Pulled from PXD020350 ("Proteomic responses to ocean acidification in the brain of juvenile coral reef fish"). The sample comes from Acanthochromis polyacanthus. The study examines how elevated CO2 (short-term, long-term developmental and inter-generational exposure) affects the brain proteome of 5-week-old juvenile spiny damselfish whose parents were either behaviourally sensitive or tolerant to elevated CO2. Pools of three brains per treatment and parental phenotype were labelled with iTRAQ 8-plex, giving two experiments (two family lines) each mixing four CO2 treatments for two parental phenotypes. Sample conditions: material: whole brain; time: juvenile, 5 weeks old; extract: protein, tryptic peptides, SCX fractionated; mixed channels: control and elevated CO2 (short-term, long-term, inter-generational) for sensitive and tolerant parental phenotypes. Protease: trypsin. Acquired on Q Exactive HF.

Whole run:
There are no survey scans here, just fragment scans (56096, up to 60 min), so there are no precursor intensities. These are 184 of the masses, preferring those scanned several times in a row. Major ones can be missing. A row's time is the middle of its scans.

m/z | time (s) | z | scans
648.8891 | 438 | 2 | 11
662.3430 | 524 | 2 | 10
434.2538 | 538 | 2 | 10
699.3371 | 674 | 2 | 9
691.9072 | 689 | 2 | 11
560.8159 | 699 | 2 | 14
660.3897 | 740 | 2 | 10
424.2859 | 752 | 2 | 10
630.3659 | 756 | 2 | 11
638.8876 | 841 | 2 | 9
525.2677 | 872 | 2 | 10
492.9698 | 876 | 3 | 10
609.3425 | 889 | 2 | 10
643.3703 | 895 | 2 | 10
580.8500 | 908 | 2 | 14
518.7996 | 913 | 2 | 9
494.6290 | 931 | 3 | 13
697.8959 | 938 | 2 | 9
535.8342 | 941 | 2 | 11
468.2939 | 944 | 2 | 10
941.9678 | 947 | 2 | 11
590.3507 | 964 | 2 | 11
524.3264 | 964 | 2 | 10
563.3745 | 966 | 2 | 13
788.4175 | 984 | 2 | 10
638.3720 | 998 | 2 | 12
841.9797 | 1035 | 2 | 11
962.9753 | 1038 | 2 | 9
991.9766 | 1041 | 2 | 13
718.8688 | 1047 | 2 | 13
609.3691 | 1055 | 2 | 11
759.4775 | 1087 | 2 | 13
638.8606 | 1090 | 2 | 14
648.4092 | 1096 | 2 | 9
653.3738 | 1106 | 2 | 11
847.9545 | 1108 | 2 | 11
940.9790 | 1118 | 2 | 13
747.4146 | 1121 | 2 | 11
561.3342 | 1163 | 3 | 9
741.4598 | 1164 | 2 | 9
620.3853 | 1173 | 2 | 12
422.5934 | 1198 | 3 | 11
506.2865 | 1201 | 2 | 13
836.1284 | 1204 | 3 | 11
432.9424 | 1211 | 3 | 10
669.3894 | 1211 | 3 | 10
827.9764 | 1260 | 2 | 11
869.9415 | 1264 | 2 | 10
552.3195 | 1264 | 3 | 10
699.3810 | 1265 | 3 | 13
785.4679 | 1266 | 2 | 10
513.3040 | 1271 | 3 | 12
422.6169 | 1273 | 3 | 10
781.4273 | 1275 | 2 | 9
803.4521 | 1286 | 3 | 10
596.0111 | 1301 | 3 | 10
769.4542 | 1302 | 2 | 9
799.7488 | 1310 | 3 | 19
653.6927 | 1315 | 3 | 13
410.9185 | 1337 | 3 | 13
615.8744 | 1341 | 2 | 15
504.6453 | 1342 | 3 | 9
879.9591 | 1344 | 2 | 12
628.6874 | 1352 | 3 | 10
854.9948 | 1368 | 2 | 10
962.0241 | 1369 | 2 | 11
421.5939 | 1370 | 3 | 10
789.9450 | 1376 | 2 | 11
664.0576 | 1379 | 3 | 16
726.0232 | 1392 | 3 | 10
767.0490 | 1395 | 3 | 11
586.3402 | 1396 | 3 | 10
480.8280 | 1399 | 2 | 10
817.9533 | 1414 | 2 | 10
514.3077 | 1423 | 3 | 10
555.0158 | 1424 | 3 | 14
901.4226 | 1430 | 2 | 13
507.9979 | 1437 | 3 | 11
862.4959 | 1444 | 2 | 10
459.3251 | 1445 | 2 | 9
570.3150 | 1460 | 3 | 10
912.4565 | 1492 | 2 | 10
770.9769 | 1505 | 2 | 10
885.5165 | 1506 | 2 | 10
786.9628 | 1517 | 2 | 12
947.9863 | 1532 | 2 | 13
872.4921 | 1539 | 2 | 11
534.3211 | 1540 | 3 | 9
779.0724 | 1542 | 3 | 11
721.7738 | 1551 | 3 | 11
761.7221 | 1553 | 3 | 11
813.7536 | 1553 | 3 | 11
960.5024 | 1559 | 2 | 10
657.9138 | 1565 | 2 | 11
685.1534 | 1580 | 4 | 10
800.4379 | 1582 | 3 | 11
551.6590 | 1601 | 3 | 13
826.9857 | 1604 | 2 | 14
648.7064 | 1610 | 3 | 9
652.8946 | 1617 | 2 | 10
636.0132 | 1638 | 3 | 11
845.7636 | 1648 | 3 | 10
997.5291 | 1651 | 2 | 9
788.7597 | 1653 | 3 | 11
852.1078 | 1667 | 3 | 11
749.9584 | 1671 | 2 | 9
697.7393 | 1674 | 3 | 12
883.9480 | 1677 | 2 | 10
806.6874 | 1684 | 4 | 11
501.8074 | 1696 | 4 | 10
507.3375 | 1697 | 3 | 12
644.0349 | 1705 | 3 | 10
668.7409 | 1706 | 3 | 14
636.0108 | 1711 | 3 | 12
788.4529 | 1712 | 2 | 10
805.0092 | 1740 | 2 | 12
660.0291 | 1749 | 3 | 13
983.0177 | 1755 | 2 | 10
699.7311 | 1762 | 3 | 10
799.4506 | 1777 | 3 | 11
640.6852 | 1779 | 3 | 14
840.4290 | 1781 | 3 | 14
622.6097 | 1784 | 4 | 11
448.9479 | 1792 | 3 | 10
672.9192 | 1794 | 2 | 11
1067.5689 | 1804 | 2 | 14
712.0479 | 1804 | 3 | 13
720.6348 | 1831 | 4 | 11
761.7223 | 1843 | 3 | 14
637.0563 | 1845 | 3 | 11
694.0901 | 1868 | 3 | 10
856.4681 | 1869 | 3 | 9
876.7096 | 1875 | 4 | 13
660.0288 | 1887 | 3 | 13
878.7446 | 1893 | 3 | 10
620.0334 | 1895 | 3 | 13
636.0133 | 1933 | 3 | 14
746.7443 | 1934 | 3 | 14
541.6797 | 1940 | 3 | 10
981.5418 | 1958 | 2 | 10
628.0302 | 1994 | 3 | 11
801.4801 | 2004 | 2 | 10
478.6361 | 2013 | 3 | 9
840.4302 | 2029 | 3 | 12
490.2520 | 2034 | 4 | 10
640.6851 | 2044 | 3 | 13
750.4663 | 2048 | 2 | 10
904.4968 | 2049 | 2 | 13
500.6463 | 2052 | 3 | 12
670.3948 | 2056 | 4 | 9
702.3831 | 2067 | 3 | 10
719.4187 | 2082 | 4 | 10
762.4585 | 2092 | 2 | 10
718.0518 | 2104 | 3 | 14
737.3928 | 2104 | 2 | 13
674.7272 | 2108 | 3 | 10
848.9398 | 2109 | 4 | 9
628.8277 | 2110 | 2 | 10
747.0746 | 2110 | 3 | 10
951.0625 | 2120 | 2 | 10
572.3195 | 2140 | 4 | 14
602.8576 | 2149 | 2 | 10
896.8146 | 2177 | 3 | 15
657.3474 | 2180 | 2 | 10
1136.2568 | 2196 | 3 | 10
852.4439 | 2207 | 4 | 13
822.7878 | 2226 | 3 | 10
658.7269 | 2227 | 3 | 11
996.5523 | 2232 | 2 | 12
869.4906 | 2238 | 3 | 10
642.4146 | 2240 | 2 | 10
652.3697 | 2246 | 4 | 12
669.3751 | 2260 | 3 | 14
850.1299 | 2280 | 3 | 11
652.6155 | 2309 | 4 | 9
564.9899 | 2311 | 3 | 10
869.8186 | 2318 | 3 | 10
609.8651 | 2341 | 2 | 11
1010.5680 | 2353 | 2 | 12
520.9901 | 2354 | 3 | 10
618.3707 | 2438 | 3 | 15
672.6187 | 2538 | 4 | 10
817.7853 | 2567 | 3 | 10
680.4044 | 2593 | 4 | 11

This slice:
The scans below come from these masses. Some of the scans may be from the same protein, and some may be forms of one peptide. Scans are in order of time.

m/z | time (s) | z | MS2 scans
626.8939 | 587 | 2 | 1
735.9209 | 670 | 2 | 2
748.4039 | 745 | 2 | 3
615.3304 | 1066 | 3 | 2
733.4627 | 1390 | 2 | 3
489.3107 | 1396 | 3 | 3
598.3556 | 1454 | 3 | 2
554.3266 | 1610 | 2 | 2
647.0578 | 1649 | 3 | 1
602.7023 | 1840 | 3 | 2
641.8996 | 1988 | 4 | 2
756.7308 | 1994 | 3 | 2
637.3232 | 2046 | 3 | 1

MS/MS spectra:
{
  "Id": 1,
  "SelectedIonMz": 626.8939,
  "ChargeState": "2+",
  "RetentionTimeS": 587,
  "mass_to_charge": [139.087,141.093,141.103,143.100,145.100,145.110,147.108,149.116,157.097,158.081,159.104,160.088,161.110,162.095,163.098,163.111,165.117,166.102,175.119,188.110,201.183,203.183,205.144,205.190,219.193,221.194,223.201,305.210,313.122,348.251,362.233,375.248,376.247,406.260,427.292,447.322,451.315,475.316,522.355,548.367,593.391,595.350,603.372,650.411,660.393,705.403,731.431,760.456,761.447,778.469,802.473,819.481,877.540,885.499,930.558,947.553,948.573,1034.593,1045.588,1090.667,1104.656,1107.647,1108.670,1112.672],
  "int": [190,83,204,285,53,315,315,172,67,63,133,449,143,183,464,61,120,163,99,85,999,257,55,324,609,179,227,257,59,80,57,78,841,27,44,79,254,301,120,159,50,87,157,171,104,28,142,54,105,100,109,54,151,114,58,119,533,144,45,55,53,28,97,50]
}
Best hit: (+304.21)-AVQGAAK(+304.21), 99%
From: Spectrin beta chain (A0A3Q1ELG8)
Annotation: whole tag = 305.210 | a1 = 348.251 | b1 = 376.247 | a2 = 447.322 | y1 = 451.315 | b2 = 475.316 | y2 = 522.355 | y3 = 593.391 | b3 = 603.372 | y4 = 650.411 | b4 = 660.393 | b5 = 731.431 | y5-NH3 = 761.447 | y5 = 778.469 | b6 = 802.473 | y6 = 877.540

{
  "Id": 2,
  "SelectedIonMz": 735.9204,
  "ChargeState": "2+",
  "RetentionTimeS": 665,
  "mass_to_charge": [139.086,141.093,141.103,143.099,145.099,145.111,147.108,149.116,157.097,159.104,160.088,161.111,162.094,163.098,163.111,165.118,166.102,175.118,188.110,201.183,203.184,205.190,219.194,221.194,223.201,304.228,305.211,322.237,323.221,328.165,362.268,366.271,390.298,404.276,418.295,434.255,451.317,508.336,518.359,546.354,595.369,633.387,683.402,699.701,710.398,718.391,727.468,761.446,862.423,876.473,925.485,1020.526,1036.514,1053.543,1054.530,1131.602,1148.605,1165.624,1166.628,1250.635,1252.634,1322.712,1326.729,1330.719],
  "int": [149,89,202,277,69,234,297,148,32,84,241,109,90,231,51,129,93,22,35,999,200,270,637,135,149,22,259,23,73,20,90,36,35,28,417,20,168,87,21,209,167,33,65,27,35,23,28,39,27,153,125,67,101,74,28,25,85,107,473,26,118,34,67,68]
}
Best hit: (+304.21)-LQSQDSGK(+304.21), 99%
From: Spectrin beta chain (A0A3Q1ELG8)
Annotation: whole tag = 305.211 | a1 = 390.298 | b1 = 418.295 | y1 = 451.317 | y2 = 508.336 | a2 = 518.359 | b2 = 546.354 | y3 = 595.369 | b3 = 633.387 | y4 = 710.398 | b4 = 761.446 | b5 = 876.473 | y6 = 925.485 | b7 = 1020.526 | y7-NH3 = 1036.514 | y7 = 1053.543

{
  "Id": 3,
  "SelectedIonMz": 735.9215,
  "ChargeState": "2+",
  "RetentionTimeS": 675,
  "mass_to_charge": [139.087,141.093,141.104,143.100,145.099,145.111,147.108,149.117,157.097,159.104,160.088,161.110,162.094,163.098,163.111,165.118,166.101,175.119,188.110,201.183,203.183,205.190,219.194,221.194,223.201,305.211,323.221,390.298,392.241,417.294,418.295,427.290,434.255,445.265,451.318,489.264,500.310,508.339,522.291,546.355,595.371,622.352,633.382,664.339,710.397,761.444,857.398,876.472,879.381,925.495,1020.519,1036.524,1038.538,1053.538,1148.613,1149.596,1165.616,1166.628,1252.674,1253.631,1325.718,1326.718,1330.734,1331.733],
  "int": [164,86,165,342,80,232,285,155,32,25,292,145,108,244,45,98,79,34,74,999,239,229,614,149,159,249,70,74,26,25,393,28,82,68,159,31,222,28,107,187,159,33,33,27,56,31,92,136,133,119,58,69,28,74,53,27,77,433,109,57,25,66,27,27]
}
Same precursor as scan 2 and at about the same time. Recurring here: scan 2's b5, b7, y1, y2, y3, y4, y6 and y7.
Best hit: (+304.21)-LQSQDSGK(+304.21), 99%
From: Spectrin beta chain (A0A3Q1ELG8)
Annotation: whole tag = 305.211 | a1 = 390.298 | b1 = 418.295 | y1 = 451.318 | y2 = 508.339 | b2 = 546.355 | y3 = 595.371 | b3 = 633.382 | y4 = 710.397 | b4 = 761.444 | b5 = 876.472 | y6 = 925.495 | b7 = 1020.519 | y7-NH3 = 1036.524 | y7 = 1053.538

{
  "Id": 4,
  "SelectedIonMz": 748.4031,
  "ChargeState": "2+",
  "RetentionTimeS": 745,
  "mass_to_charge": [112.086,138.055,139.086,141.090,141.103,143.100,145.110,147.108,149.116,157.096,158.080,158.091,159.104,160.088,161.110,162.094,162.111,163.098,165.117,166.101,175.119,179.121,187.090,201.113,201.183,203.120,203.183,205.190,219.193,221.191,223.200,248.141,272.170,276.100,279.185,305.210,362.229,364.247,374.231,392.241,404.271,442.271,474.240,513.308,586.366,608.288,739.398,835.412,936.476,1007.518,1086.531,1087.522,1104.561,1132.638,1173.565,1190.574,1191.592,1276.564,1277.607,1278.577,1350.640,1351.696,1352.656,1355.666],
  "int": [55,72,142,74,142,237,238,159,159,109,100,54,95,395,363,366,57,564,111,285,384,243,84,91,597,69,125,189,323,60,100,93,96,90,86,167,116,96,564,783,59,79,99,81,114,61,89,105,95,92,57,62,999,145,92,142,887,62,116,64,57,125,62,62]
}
Best hit: (+304.21)-SPATGGLGSTTSR, 99%
From: Potassium voltage-gated channel, Shaw-related subfamily, member 3a (A0A3Q1FS51)
Annotation: imm(R-NH3) = 112.086 | y1-NH3 = 158.091 | y1 = 175.119 | whole tag = 305.210 | a1 = 364.247 | b1 = 392.241 | y6 = 608.288 | prec-H2O²⁺ = 739.398 | y9 = 835.412 | y10 = 936.476 | y11 = 1007.518 | y12-NH3 = 1087.522 | y12 = 1104.561

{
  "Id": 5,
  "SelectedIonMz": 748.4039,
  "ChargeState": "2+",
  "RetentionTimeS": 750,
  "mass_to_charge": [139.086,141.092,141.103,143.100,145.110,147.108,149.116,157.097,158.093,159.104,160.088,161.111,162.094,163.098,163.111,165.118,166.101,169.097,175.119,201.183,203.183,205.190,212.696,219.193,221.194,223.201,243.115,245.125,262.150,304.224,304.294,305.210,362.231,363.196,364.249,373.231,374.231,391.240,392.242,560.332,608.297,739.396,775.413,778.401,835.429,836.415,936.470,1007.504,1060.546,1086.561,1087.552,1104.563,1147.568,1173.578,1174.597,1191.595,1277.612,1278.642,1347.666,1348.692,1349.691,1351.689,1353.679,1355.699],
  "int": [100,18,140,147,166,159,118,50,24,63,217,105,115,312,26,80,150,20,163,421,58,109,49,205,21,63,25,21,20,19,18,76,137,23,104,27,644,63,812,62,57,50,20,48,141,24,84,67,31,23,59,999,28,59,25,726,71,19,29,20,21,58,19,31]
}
The same precursor as scan 4 and at about the same time. Shared peaks include scan 4's b1, y1, y6, y9, y10, y11 and y12.
Best hit: (+304.21)-SPATGGLGSTTSR, 99%
From: Potassium voltage-gated channel, Shaw-related subfamily, member 3a (A0A3Q1FS51)
Annotation: y1-NH3 = 158.093 | y1 = 175.119 | y2-NH3 = 245.125 | y2 = 262.150 | whole tag = 305.210 | y3 = 363.196 | a1 = 364.249 | b1 = 392.242 | b3 = 560.332 | y6 = 608.297 | prec-H2O²⁺ = 739.396 | b6 = 775.413 | y8 = 778.401 | y9 = 835.429 | y10 = 936.470 | y11 = 1007.504 | y12-H2O = 1086.561 | y12-NH3 = 1087.552 | y12 = 1104.563

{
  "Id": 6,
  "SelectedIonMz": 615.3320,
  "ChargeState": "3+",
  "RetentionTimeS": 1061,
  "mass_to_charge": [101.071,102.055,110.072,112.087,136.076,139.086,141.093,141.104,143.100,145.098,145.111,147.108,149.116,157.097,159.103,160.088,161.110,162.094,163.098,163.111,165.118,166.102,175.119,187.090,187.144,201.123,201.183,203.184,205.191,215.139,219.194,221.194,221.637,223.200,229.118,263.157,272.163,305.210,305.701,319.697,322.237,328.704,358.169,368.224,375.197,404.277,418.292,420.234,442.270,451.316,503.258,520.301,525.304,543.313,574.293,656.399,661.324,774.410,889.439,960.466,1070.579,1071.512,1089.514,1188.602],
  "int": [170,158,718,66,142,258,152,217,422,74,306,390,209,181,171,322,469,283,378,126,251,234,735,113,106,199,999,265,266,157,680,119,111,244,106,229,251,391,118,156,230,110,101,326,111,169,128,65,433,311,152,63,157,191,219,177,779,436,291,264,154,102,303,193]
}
Best hit: (+304.21)-HTLVEADISAQAER, 99%
From: Spectrin beta chain (A0A3Q1ELG8)
Annotation: imm(Q) = 101.071 | imm(E) = 102.055 | imm(H) = 110.072 | imm(R-NH3) = 112.087 | y1 = 175.119 | b1²⁺ = 221.637 | b2-H2O²⁺ = 263.157 | b2²⁺ = 272.163 | whole tag = 305.210 | b3-H2O²⁺ = 319.697 | b3²⁺ = 328.704 | y3-NH3 = 358.169 | y3 = 375.197 | b1 = 442.270 | y4 = 503.258 | b2-H2O = 525.304 | b2 = 543.313 | y5 = 574.293 | b3 = 656.399 | y6 = 661.324 | y7 = 774.410 | y8 = 889.439 | y9 = 960.466 | b7 = 1070.579 | y10-H2O = 1071.512 | y10 = 1089.514

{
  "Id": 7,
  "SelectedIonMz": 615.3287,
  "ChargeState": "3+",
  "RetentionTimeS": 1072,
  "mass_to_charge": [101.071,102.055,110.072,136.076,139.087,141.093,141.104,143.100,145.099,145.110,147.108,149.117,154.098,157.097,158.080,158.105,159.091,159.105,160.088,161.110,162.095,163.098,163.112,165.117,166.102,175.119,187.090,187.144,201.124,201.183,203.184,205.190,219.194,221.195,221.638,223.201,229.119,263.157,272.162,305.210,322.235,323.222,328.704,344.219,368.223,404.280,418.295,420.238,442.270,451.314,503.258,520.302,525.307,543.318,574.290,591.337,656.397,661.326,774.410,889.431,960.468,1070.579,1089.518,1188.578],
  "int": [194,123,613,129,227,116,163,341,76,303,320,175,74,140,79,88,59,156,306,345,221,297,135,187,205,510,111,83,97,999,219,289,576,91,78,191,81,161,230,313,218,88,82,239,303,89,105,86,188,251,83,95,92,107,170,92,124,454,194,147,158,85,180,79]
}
The same precursor as scan 6 and at about the same time. Shared peaks include scan 6's y1, y4, y5, y6, y7, y8, y9 and y10.
Best hit: (+304.21)-HTLVEADISAQAER, 99%
From: Spectrin beta chain (A0A3Q1ELG8)
Annotation: imm(Q) = 101.071 | imm(E) = 102.055 | imm(H) = 110.072 | y1 = 175.119 | b1²⁺ = 221.638 | b2-H2O²⁺ = 263.157 | b2²⁺ = 272.162 | whole tag = 305.210 | b3²⁺ = 328.704 | b1 = 442.270 | y4 = 503.258 | b2-H2O = 525.307 | b2 = 543.318 | y5 = 574.290 | b3 = 656.397 | y6 = 661.326 | y7 = 774.410 | y8 = 889.431 | y9 = 960.468 | b7 = 1070.579 | y10 = 1089.518 | y11 = 1188.578

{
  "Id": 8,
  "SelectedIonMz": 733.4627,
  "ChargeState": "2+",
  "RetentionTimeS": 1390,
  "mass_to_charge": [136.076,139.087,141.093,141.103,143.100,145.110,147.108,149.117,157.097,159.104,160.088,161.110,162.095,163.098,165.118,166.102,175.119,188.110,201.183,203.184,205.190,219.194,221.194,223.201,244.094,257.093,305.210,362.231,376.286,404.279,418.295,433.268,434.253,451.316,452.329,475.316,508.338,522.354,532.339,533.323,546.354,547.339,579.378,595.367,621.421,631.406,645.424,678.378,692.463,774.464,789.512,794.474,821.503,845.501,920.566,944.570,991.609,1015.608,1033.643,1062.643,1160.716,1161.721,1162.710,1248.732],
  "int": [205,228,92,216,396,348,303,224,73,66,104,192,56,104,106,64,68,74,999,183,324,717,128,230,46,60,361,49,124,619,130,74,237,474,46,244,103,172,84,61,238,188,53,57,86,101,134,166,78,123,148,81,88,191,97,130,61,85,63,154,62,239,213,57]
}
Best hit: (+304.21)-VAAVEAVAK(+304.21), 99%
From: Spectrin beta chain (A0A3Q1ELG8)
Annotation: whole tag = 305.210 | a1 = 376.286 | b1 = 404.279 | y1 = 451.316 | b2 = 475.316 | y2 = 522.354 | b3 = 546.354 | y3 = 621.421 | b4 = 645.424 | y4 = 692.463 | b5 = 774.464 | y5 = 821.503 | b6 = 845.501 | y6 = 920.566 | b7 = 944.570 | y7 = 991.609 | b8 = 1015.608 | y8 = 1062.643

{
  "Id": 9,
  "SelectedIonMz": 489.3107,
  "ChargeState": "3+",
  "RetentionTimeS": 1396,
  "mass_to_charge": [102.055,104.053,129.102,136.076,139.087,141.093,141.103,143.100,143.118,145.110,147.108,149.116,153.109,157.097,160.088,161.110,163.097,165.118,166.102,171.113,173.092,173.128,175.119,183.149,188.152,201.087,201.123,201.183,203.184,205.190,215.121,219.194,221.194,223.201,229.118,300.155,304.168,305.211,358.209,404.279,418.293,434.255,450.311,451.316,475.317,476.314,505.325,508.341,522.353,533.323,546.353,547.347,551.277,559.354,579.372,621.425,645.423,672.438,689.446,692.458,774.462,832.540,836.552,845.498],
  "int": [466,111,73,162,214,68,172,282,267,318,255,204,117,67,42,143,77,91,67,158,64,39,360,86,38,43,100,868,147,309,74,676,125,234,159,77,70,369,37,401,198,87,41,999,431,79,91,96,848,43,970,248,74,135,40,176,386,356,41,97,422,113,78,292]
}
The same neutral mass as scan 8, at another charge and at about the same time. Shared peaks include scan 8's b3, b4, b5, b6, y1, y2, y3 and y4.
Best hit: (+304.21)-VAAVEAVAK(+304.21), 99%
From: Spectrin beta chain (A0A3Q1ELG8)
Annotation: imm(E) = 102.055 | internal-AVE = 300.155 | whole tag = 305.211 | b1 = 404.279 | y1 = 451.316 | b2 = 475.317 | y2-NH3 = 505.325 | y2 = 522.353 | b3 = 546.353 | y3 = 621.425 | b4 = 645.423 | y4 = 692.458 | b5 = 774.462 | b6 = 845.498

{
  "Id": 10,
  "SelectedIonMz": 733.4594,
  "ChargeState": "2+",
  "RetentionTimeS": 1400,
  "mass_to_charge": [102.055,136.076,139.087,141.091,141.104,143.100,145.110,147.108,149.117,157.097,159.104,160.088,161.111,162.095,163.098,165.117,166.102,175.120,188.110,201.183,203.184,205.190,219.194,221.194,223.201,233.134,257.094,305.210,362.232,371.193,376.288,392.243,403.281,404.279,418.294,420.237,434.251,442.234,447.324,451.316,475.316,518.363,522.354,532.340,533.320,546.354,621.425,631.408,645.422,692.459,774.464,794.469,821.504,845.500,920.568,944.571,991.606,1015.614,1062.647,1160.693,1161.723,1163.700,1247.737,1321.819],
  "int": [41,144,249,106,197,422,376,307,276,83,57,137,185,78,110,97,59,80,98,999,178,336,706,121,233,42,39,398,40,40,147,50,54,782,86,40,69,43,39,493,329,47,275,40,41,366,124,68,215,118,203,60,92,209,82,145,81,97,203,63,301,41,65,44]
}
Same neutral mass as scan 9, at another charge and at about the same time. Recurring here: scan 9's b3, b4, b5, b6, y1, y2, y3 and y4.
Best hit: (+304.21)-VAAVEAVAK(+304.21), 99%
From: Spectrin beta chain (A0A3Q1ELG8)
Annotation: imm(E) = 102.055 | whole tag = 305.210 | internal-AAVE = 371.193 | a1 = 376.288 | b1 = 404.279 | a2 = 447.324 | y1 = 451.316 | b2 = 475.316 | a3 = 518.363 | y2 = 522.354 | b3 = 546.354 | y3 = 621.425 | b4 = 645.422 | y4 = 692.459 | b5 = 774.464 | y5 = 821.504 | b6 = 845.500 | y6 = 920.568 | b7 = 944.571 | y7 = 991.606 | b8 = 1015.614 | y8 = 1062.647

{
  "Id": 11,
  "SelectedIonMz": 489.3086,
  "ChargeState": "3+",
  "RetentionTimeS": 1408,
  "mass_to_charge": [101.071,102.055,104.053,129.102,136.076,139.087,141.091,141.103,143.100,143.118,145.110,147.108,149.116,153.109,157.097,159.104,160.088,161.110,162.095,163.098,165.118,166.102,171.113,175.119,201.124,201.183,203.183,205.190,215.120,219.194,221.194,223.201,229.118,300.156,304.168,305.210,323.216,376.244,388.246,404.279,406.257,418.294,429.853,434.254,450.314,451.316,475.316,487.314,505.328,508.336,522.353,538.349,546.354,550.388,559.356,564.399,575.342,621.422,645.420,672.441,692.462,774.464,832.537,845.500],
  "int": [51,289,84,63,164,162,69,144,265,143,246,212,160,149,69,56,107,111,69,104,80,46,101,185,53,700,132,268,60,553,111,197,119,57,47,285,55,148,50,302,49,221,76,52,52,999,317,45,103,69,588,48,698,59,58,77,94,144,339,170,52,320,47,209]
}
The same neutral mass as scan 10, at another charge and at about the same time. Recurring here: that scan's b3, b4, b5, b6, y1, y2, y3 and y4.
Best hit: (+304.21)-VAAVEAVAK(+304.21), 99%
From: Spectrin beta chain (A0A3Q1ELG8)
Annotation: imm(E) = 102.055 | internal-AVE = 300.156 | whole tag = 305.210 | b1 = 404.279 | y1 = 451.316 | b2 = 475.316 | y2-NH3 = 505.328 | y2 = 522.353 | b3 = 546.354 | y3 = 621.422 | b4 = 645.420 | y4 = 692.462 | b5 = 774.464 | b6 = 845.500

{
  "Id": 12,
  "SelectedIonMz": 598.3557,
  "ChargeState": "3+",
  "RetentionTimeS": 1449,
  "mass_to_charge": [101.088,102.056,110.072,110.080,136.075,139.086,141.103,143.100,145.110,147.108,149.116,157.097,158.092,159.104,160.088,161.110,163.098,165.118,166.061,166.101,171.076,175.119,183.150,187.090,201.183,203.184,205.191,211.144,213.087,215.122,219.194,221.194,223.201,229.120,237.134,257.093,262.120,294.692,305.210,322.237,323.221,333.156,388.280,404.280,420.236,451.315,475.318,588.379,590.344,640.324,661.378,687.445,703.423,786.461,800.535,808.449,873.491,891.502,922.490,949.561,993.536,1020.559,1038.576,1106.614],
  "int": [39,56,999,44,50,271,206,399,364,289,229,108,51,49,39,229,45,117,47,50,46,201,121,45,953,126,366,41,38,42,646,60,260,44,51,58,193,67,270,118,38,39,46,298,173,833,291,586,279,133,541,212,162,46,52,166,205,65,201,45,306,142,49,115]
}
Best hit: (+304.21)-DGLAFNAIVHK(+304.21), 99%
From: Spectrin beta chain (A0A3Q1ELG8)
Annotation: imm(H) = 110.072 | y2²⁺ = 294.692 | whole tag = 305.210 | internal-AFN = 333.156 | b1 = 420.236 | y1 = 451.315 | y2 = 588.379 | b3 = 590.344 | b4 = 661.378 | y3 = 687.445 | y4 = 800.535 | b5 = 808.449 | b6 = 922.490 | b7 = 993.536 | b8 = 1106.614

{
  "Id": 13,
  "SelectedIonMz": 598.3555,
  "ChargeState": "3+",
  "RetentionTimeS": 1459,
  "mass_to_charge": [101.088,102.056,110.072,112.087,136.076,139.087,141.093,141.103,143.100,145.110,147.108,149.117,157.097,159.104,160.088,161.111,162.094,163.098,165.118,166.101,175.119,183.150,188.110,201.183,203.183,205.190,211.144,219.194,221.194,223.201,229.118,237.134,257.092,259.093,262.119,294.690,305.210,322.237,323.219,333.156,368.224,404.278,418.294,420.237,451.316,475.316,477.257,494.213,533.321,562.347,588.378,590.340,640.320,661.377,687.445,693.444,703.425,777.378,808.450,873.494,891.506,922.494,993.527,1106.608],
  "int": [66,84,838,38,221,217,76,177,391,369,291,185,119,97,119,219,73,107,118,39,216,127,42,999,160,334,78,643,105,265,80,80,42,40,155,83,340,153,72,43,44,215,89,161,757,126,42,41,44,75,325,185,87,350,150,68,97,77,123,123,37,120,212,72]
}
Same precursor as scan 12 and at about the same time. Recurring here: that scan's b5, b6, b7, b8, y1, y2, y2²⁺ and y3.
Best hit: (+304.21)-DGLAFNAIVHK(+304.21), 99%
From: Spectrin beta chain (A0A3Q1ELG8)
Annotation: imm(H) = 110.072 | y2²⁺ = 294.690 | whole tag = 305.210 | internal-AFN = 333.156 | b1 = 420.237 | y1 = 451.316 | b2 = 477.257 | a3 = 562.347 | y2 = 588.378 | b3 = 590.340 | b4 = 661.377 | y3 = 687.445 | b5 = 808.450 | b6 = 922.494 | b7 = 993.527 | b8 = 1106.608

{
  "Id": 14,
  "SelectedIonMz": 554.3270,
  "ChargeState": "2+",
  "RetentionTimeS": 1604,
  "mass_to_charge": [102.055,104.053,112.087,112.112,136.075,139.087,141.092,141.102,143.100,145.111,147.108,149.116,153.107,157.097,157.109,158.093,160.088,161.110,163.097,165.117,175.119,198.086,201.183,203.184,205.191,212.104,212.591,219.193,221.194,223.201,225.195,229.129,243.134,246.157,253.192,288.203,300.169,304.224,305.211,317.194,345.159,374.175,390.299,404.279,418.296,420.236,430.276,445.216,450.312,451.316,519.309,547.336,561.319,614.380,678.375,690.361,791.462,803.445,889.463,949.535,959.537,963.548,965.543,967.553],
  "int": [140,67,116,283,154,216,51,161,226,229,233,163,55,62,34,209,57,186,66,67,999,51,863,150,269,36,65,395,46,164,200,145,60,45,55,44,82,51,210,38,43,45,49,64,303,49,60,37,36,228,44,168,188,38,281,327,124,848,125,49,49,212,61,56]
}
Best hit: (+304.21)-LEMLAAR, 99%
From: Spectrin beta chain (A0A3Q1ELG8)
Annotation: imm(E) = 102.055 | imm(M) = 104.053 | imm(R-NH3) = 112.087 | y1-H2O = 157.109 | y1-NH3 = 158.093 | y1 = 175.119 | y2-NH3 = 229.129 | y2 = 246.157 | y3-NH3 = 300.169 | whole tag = 305.211 | y3 = 317.194 | internal-EML = 374.175 | a1 = 390.299 | b1 = 418.296 | y4 = 430.276 | b2 = 547.336 | y5 = 561.319 | b3 = 678.375 | y6 = 690.361 | b4 = 791.462

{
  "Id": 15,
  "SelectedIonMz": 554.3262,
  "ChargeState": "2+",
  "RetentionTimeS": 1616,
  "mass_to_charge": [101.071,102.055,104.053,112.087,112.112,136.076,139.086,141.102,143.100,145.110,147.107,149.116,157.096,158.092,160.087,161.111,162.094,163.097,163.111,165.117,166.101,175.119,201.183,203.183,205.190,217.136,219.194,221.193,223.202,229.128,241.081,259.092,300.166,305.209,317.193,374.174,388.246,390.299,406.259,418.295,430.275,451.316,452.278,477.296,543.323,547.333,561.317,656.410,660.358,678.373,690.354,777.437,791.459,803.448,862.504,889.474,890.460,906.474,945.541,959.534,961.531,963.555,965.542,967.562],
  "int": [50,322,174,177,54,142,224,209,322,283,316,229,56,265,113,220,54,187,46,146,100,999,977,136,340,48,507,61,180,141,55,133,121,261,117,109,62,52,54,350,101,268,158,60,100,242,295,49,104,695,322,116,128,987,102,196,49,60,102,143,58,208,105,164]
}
Same precursor as scan 14 and at about the same time. Recurring here: scan 14's b2, b3, b4, y1, y3, y4, y5 and y6.
Best hit: (+304.21)-LEMLAAR, 99%
From: Spectrin beta chain (A0A3Q1ELG8)
Annotation: imm(E) = 102.055 | imm(M) = 104.053 | imm(R-NH3) = 112.087 | y1-NH3 = 158.092 | y1 = 175.119 | y2-NH3 = 229.128 | y3-NH3 = 300.166 | whole tag = 305.209 | y3 = 317.193 | internal-EML = 374.174 | a1 = 390.299 | b1 = 418.295 | y4 = 430.275 | b2 = 547.333 | y5 = 561.317 | b3-H2O = 660.358 | b3 = 678.373 | y6 = 690.354 | b4 = 791.459 | b5 = 862.504

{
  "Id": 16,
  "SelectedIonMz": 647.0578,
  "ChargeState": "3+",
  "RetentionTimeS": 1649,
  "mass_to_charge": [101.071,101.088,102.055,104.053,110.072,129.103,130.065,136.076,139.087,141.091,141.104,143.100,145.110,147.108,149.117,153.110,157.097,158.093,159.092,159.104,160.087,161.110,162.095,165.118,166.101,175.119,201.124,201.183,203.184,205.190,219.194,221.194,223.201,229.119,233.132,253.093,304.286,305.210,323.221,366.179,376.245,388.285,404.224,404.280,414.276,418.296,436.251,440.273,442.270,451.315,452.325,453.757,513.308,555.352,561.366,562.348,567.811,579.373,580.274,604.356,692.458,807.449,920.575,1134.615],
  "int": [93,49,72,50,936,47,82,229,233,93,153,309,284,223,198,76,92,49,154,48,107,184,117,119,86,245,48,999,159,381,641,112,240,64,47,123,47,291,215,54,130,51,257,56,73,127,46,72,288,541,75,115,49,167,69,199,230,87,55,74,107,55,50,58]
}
Best hit: (+304.21)-HLHDVLDLLQK(+304.21), 99%
From: Spectrin beta chain (A0A3Q1ELG8)
Annotation: imm(Q) = 101.071 | imm(H) = 110.072 | whole tag = 305.210 | b4²⁺ = 404.224 | a1 = 414.276 | b1 = 442.270 | y1 = 451.315 | b5²⁺ = 453.757 | b2 = 555.352 | y2-H2O = 561.366 | y2-NH3 = 562.348 | b7²⁺ = 567.811 | y2 = 579.373 | y3 = 692.458 | y5 = 920.575 | b7 = 1134.615

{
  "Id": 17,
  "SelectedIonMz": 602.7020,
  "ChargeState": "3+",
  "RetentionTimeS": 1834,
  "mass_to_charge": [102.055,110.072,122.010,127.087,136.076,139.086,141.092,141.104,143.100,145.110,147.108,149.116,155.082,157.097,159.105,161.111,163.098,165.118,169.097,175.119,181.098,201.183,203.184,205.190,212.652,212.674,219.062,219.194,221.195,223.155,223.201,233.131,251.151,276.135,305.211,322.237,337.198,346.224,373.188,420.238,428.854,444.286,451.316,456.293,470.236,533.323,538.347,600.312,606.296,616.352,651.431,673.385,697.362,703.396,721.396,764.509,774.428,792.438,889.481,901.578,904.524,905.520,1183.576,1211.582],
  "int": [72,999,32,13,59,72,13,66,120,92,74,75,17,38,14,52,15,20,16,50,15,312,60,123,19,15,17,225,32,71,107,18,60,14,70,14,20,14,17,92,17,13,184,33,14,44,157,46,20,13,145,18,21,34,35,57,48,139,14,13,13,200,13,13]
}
Best hit: (+304.21)-DLTSALHLLSK(+304.21), 99%
From: Spectrin beta chain (A0A3Q1ELG8)
Annotation: imm(H) = 110.072 | internal-LH-CO = 223.155 | internal-LH = 251.151 | whole tag = 305.211 | b1 = 420.238 | y1 = 451.316 | b2 = 533.323 | y2 = 538.347 | b3-H2O = 616.352 | y3 = 651.431 | b4-H2O = 703.396 | b4 = 721.396 | y4 = 764.509 | b5-H2O = 774.428 | b5 = 792.438 | y5 = 901.578 | b6 = 905.520

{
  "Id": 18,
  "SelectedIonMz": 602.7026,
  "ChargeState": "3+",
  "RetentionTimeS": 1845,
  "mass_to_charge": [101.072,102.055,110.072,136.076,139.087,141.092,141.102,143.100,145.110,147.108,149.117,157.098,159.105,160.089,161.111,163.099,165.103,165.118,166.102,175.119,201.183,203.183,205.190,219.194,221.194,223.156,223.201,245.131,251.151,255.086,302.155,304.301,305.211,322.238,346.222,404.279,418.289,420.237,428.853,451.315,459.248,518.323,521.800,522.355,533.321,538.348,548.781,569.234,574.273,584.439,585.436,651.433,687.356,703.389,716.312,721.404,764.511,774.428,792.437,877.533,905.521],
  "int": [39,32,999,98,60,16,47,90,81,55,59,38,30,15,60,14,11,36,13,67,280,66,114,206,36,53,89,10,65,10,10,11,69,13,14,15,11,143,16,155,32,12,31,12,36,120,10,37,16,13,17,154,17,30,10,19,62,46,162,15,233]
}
Same precursor as scan 17 and at about the same time. Shared peaks include scan 17's b2, b4, b5, b6, y1, y2, y3 and y4.
Best hit: (+304.21)-DLTSALHLLSK(+304.21), 99%
From: Spectrin beta chain (A0A3Q1ELG8)
Annotation: imm(H) = 110.072 | internal-LH-CO = 223.156 | internal-LH = 251.151 | whole tag = 305.211 | b1 = 420.237 | y1 = 451.315 | b7²⁺ = 521.800 | b2 = 533.321 | y2 = 538.348 | y3 = 651.433 | b4-H2O = 703.389 | b4 = 721.404 | y4 = 764.511 | b5-H2O = 774.428 | b5 = 792.437 | b6 = 905.521

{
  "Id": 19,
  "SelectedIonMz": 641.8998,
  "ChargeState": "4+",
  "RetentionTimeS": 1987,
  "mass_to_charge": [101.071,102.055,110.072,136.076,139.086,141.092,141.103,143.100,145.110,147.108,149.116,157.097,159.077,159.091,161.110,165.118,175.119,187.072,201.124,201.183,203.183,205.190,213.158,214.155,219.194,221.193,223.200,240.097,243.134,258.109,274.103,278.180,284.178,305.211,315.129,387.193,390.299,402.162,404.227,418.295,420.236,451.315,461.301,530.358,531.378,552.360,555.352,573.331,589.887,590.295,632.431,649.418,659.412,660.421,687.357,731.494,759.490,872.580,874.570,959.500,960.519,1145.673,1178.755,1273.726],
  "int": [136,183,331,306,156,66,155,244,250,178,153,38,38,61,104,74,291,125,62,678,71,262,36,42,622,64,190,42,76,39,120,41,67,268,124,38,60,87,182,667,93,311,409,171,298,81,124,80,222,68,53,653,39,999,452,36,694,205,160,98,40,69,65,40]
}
Best hit: (+304.21)-LLEVLSGEQLPK(+304.21)PTK(+304.21), 99%
From: Spectrin beta chain (A0A3Q1ELG8)
Annotation: imm(Q) = 101.071 | imm(E) = 102.055 | internal-SGE = 274.103 | whole tag = 305.211 | internal-GEQ = 315.129 | a1 = 390.299 | internal-SGEQ = 402.162 | b1 = 418.295 | y1 = 451.315 | b2 = 531.378 | y2 = 552.360 | y5²⁺ = 589.887 | a3 = 632.431 | y3 = 649.418 | b3 = 660.421 | a4 = 731.494 | b4 = 759.490 | b5 = 872.580 | b8 = 1145.673 | y5 = 1178.755 | b9 = 1273.726

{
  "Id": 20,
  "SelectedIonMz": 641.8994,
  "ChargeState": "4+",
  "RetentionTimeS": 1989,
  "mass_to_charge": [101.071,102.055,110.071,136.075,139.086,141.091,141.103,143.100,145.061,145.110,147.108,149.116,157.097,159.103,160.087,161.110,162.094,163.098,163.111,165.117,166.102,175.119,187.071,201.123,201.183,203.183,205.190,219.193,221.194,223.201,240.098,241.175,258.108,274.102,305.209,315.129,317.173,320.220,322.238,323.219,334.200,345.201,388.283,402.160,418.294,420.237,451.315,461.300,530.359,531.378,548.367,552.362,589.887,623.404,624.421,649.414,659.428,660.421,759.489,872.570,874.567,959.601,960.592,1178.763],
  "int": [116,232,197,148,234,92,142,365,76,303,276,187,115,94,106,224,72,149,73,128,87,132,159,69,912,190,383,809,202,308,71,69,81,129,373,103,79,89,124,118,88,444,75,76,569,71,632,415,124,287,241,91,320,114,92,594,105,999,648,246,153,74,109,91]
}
Same precursor as scan 19 and at about the same time. Recurring here: that scan's b3, b4, b5, y1, y2, y3, y5 and y5²⁺.
Best hit: (+304.21)-LLEVLSGEQLPK(+304.21)PTK(+304.21), 99%
From: Spectrin beta chain (A0A3Q1ELG8)
Annotation: imm(Q) = 101.071 | imm(E) = 102.055 | internal-SGE = 274.102 | whole tag = 305.209 | internal-GEQ = 315.129 | internal-SGEQ = 402.160 | b1 = 418.294 | y1 = 451.315 | b2 = 531.378 | y2 = 552.362 | y5²⁺ = 589.887 | y3 = 649.414 | b3 = 660.421 | b4 = 759.489 | b5 = 872.570 | b6 = 959.601 | y5 = 1178.763

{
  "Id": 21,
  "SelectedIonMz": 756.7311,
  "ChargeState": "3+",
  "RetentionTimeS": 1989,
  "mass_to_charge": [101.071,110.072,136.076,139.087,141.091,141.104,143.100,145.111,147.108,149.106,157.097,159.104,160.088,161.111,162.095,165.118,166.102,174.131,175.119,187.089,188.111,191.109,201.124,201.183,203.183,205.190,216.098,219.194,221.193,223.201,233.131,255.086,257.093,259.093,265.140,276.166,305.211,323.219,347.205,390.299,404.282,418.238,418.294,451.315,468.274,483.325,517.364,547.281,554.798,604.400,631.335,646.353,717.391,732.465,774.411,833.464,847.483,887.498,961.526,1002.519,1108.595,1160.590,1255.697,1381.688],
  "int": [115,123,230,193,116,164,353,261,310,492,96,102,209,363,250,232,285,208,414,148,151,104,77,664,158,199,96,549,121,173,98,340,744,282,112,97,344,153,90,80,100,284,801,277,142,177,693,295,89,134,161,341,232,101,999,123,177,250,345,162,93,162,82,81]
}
Best hit: (+304.21)-LVSQDNFGTDLGAVEAATR, 99%
From: Spectrin beta chain (A0A3Q1ELG8)
Annotation: imm(Q) = 101.071 | y1 = 175.119 | y5-H2O²⁺ = 265.140 | y2 = 276.166 | whole tag = 305.211 | y3 = 347.205 | a1 = 390.299 | y4 = 418.238 | b1 = 418.294 | b2 = 517.364 | y5 = 547.281 | b3 = 604.400 | y6 = 646.353 | y7 = 717.391 | b4 = 732.465 | y8 = 774.411 | b5 = 847.483 | y9 = 887.498 | b6 = 961.526 | y10 = 1002.519 | b7 = 1108.595 | y12 = 1160.590 | b10 = 1381.688

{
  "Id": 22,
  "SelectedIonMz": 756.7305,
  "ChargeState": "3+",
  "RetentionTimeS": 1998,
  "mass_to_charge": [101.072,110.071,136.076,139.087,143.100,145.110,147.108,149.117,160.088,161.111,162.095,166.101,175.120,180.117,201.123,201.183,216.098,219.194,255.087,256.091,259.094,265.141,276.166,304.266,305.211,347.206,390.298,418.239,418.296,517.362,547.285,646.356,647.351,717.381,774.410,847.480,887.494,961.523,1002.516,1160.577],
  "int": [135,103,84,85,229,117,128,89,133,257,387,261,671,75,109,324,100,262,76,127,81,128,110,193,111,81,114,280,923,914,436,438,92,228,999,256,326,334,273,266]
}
The same precursor as scan 21 and at about the same time. Shared peaks include scan 21's y4, y5, y6, y7, y8, y9, y10 and y12.
Best hit: (+304.21)-LVSQDNFGTDLGAVEAATR, 99%
From: Spectrin beta chain (A0A3Q1ELG8)
Annotation: imm(Q) = 101.072 | y1 = 175.120 | internal-SQ = 216.098 | y5-H2O²⁺ = 265.141 | y2 = 276.166 | whole tag = 305.211 | y3 = 347.206 | a1 = 390.298 | y4 = 418.239 | b1 = 418.296 | b2 = 517.362 | y5 = 547.285 | y6 = 646.356 | y7 = 717.381 | y8 = 774.410 | b5 = 847.480 | y9 = 887.494 | b6 = 961.523 | y10 = 1002.516 | y12 = 1160.577

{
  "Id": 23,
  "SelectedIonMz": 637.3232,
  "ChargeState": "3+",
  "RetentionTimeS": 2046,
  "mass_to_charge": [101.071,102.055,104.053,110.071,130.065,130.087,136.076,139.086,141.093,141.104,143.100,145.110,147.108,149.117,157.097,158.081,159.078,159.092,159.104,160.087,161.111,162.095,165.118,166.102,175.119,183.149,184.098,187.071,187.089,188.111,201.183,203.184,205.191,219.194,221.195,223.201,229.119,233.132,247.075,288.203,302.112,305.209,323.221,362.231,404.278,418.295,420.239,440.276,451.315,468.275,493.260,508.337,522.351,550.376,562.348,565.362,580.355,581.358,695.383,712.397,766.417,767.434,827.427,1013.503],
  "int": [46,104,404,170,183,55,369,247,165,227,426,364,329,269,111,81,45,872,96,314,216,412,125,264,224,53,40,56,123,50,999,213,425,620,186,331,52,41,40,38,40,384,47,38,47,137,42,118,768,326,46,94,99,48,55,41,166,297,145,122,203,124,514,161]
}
Best hit: (+304.21)-YIMDWMADEK(+304.21), 99%
From: Spectrin beta chain (A0A3Q1ELG8)
Annotation: imm(E) = 102.055 | imm(M) = 104.053 | imm(Y) = 136.076 | imm(W) = 159.092 | whole tag = 305.209 | a1 = 440.276 | y1 = 451.315 | b1 = 468.275 | y2-H2O = 562.348 | y2 = 580.355 | b2 = 581.358 | y3 = 695.383 | b3 = 712.397 | y4 = 766.417 | b4 = 827.427 | b5 = 1013.503

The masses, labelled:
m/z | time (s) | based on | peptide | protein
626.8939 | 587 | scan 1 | (+304.21)-AVQGAAK(+304.21) | Spectrin beta chain (A0A3Q1ELG8)
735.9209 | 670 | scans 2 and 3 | (+304.21)-LQSQDSGK(+304.21) | Spectrin beta chain (A0A3Q1ELG8)
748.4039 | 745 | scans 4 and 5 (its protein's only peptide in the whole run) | (+304.21)-SPATGGLGSTTSR | Potassium voltage-gated channel, Shaw-related subfamily, member 3a (A0A3Q1FS51) (rests on one peptide)
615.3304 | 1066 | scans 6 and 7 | (+304.21)-HTLVEADISAQAER | Spectrin beta chain (A0A3Q1ELG8)
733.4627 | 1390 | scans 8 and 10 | (+304.21)-VAAVEAVAK(+304.21) | Spectrin beta chain (A0A3Q1ELG8)
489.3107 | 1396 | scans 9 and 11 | (+304.21)-VAAVEAVAK(+304.21) | Spectrin beta chain (A0A3Q1ELG8)
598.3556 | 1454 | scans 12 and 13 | (+304.21)-DGLAFNAIVHK(+304.21) | Spectrin beta chain (A0A3Q1ELG8)
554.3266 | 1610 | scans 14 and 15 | (+304.21)-LEMLAAR | Spectrin beta chain (A0A3Q1ELG8)
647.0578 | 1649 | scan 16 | (+304.21)-HLHDVLDLLQK(+304.21) | Spectrin beta chain (A0A3Q1ELG8)
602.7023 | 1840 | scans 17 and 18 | (+304.21)-DLTSALHLLSK(+304.21) | Spectrin beta chain (A0A3Q1ELG8)
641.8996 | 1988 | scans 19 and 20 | (+304.21)-LLEVLSGEQLPK(+304.21)PTK(+304.21) | Spectrin beta chain (A0A3Q1ELG8)
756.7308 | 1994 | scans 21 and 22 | (+304.21)-LVSQDNFGTDLGAVEAATR | Spectrin beta chain (A0A3Q1ELG8)
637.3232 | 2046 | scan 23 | (+304.21)-YIMDWMADEK(+304.21) | Spectrin beta chain (A0A3Q1ELG8)

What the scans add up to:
- Scans 1, 2, 3, 6, 7, 8, 9, 10, 11, 12, 13, 14, 15, 16, 17, 18, 19, 20, 21, 22 and 23: 11 peptides of Spectrin beta chain (A0A3Q1ELG8). These scans cover residues 94-108, 207-217, 423-429, 447-465, 481-489, 542-551, 554-586, 589-595 and 672-682 of its 2342 residues.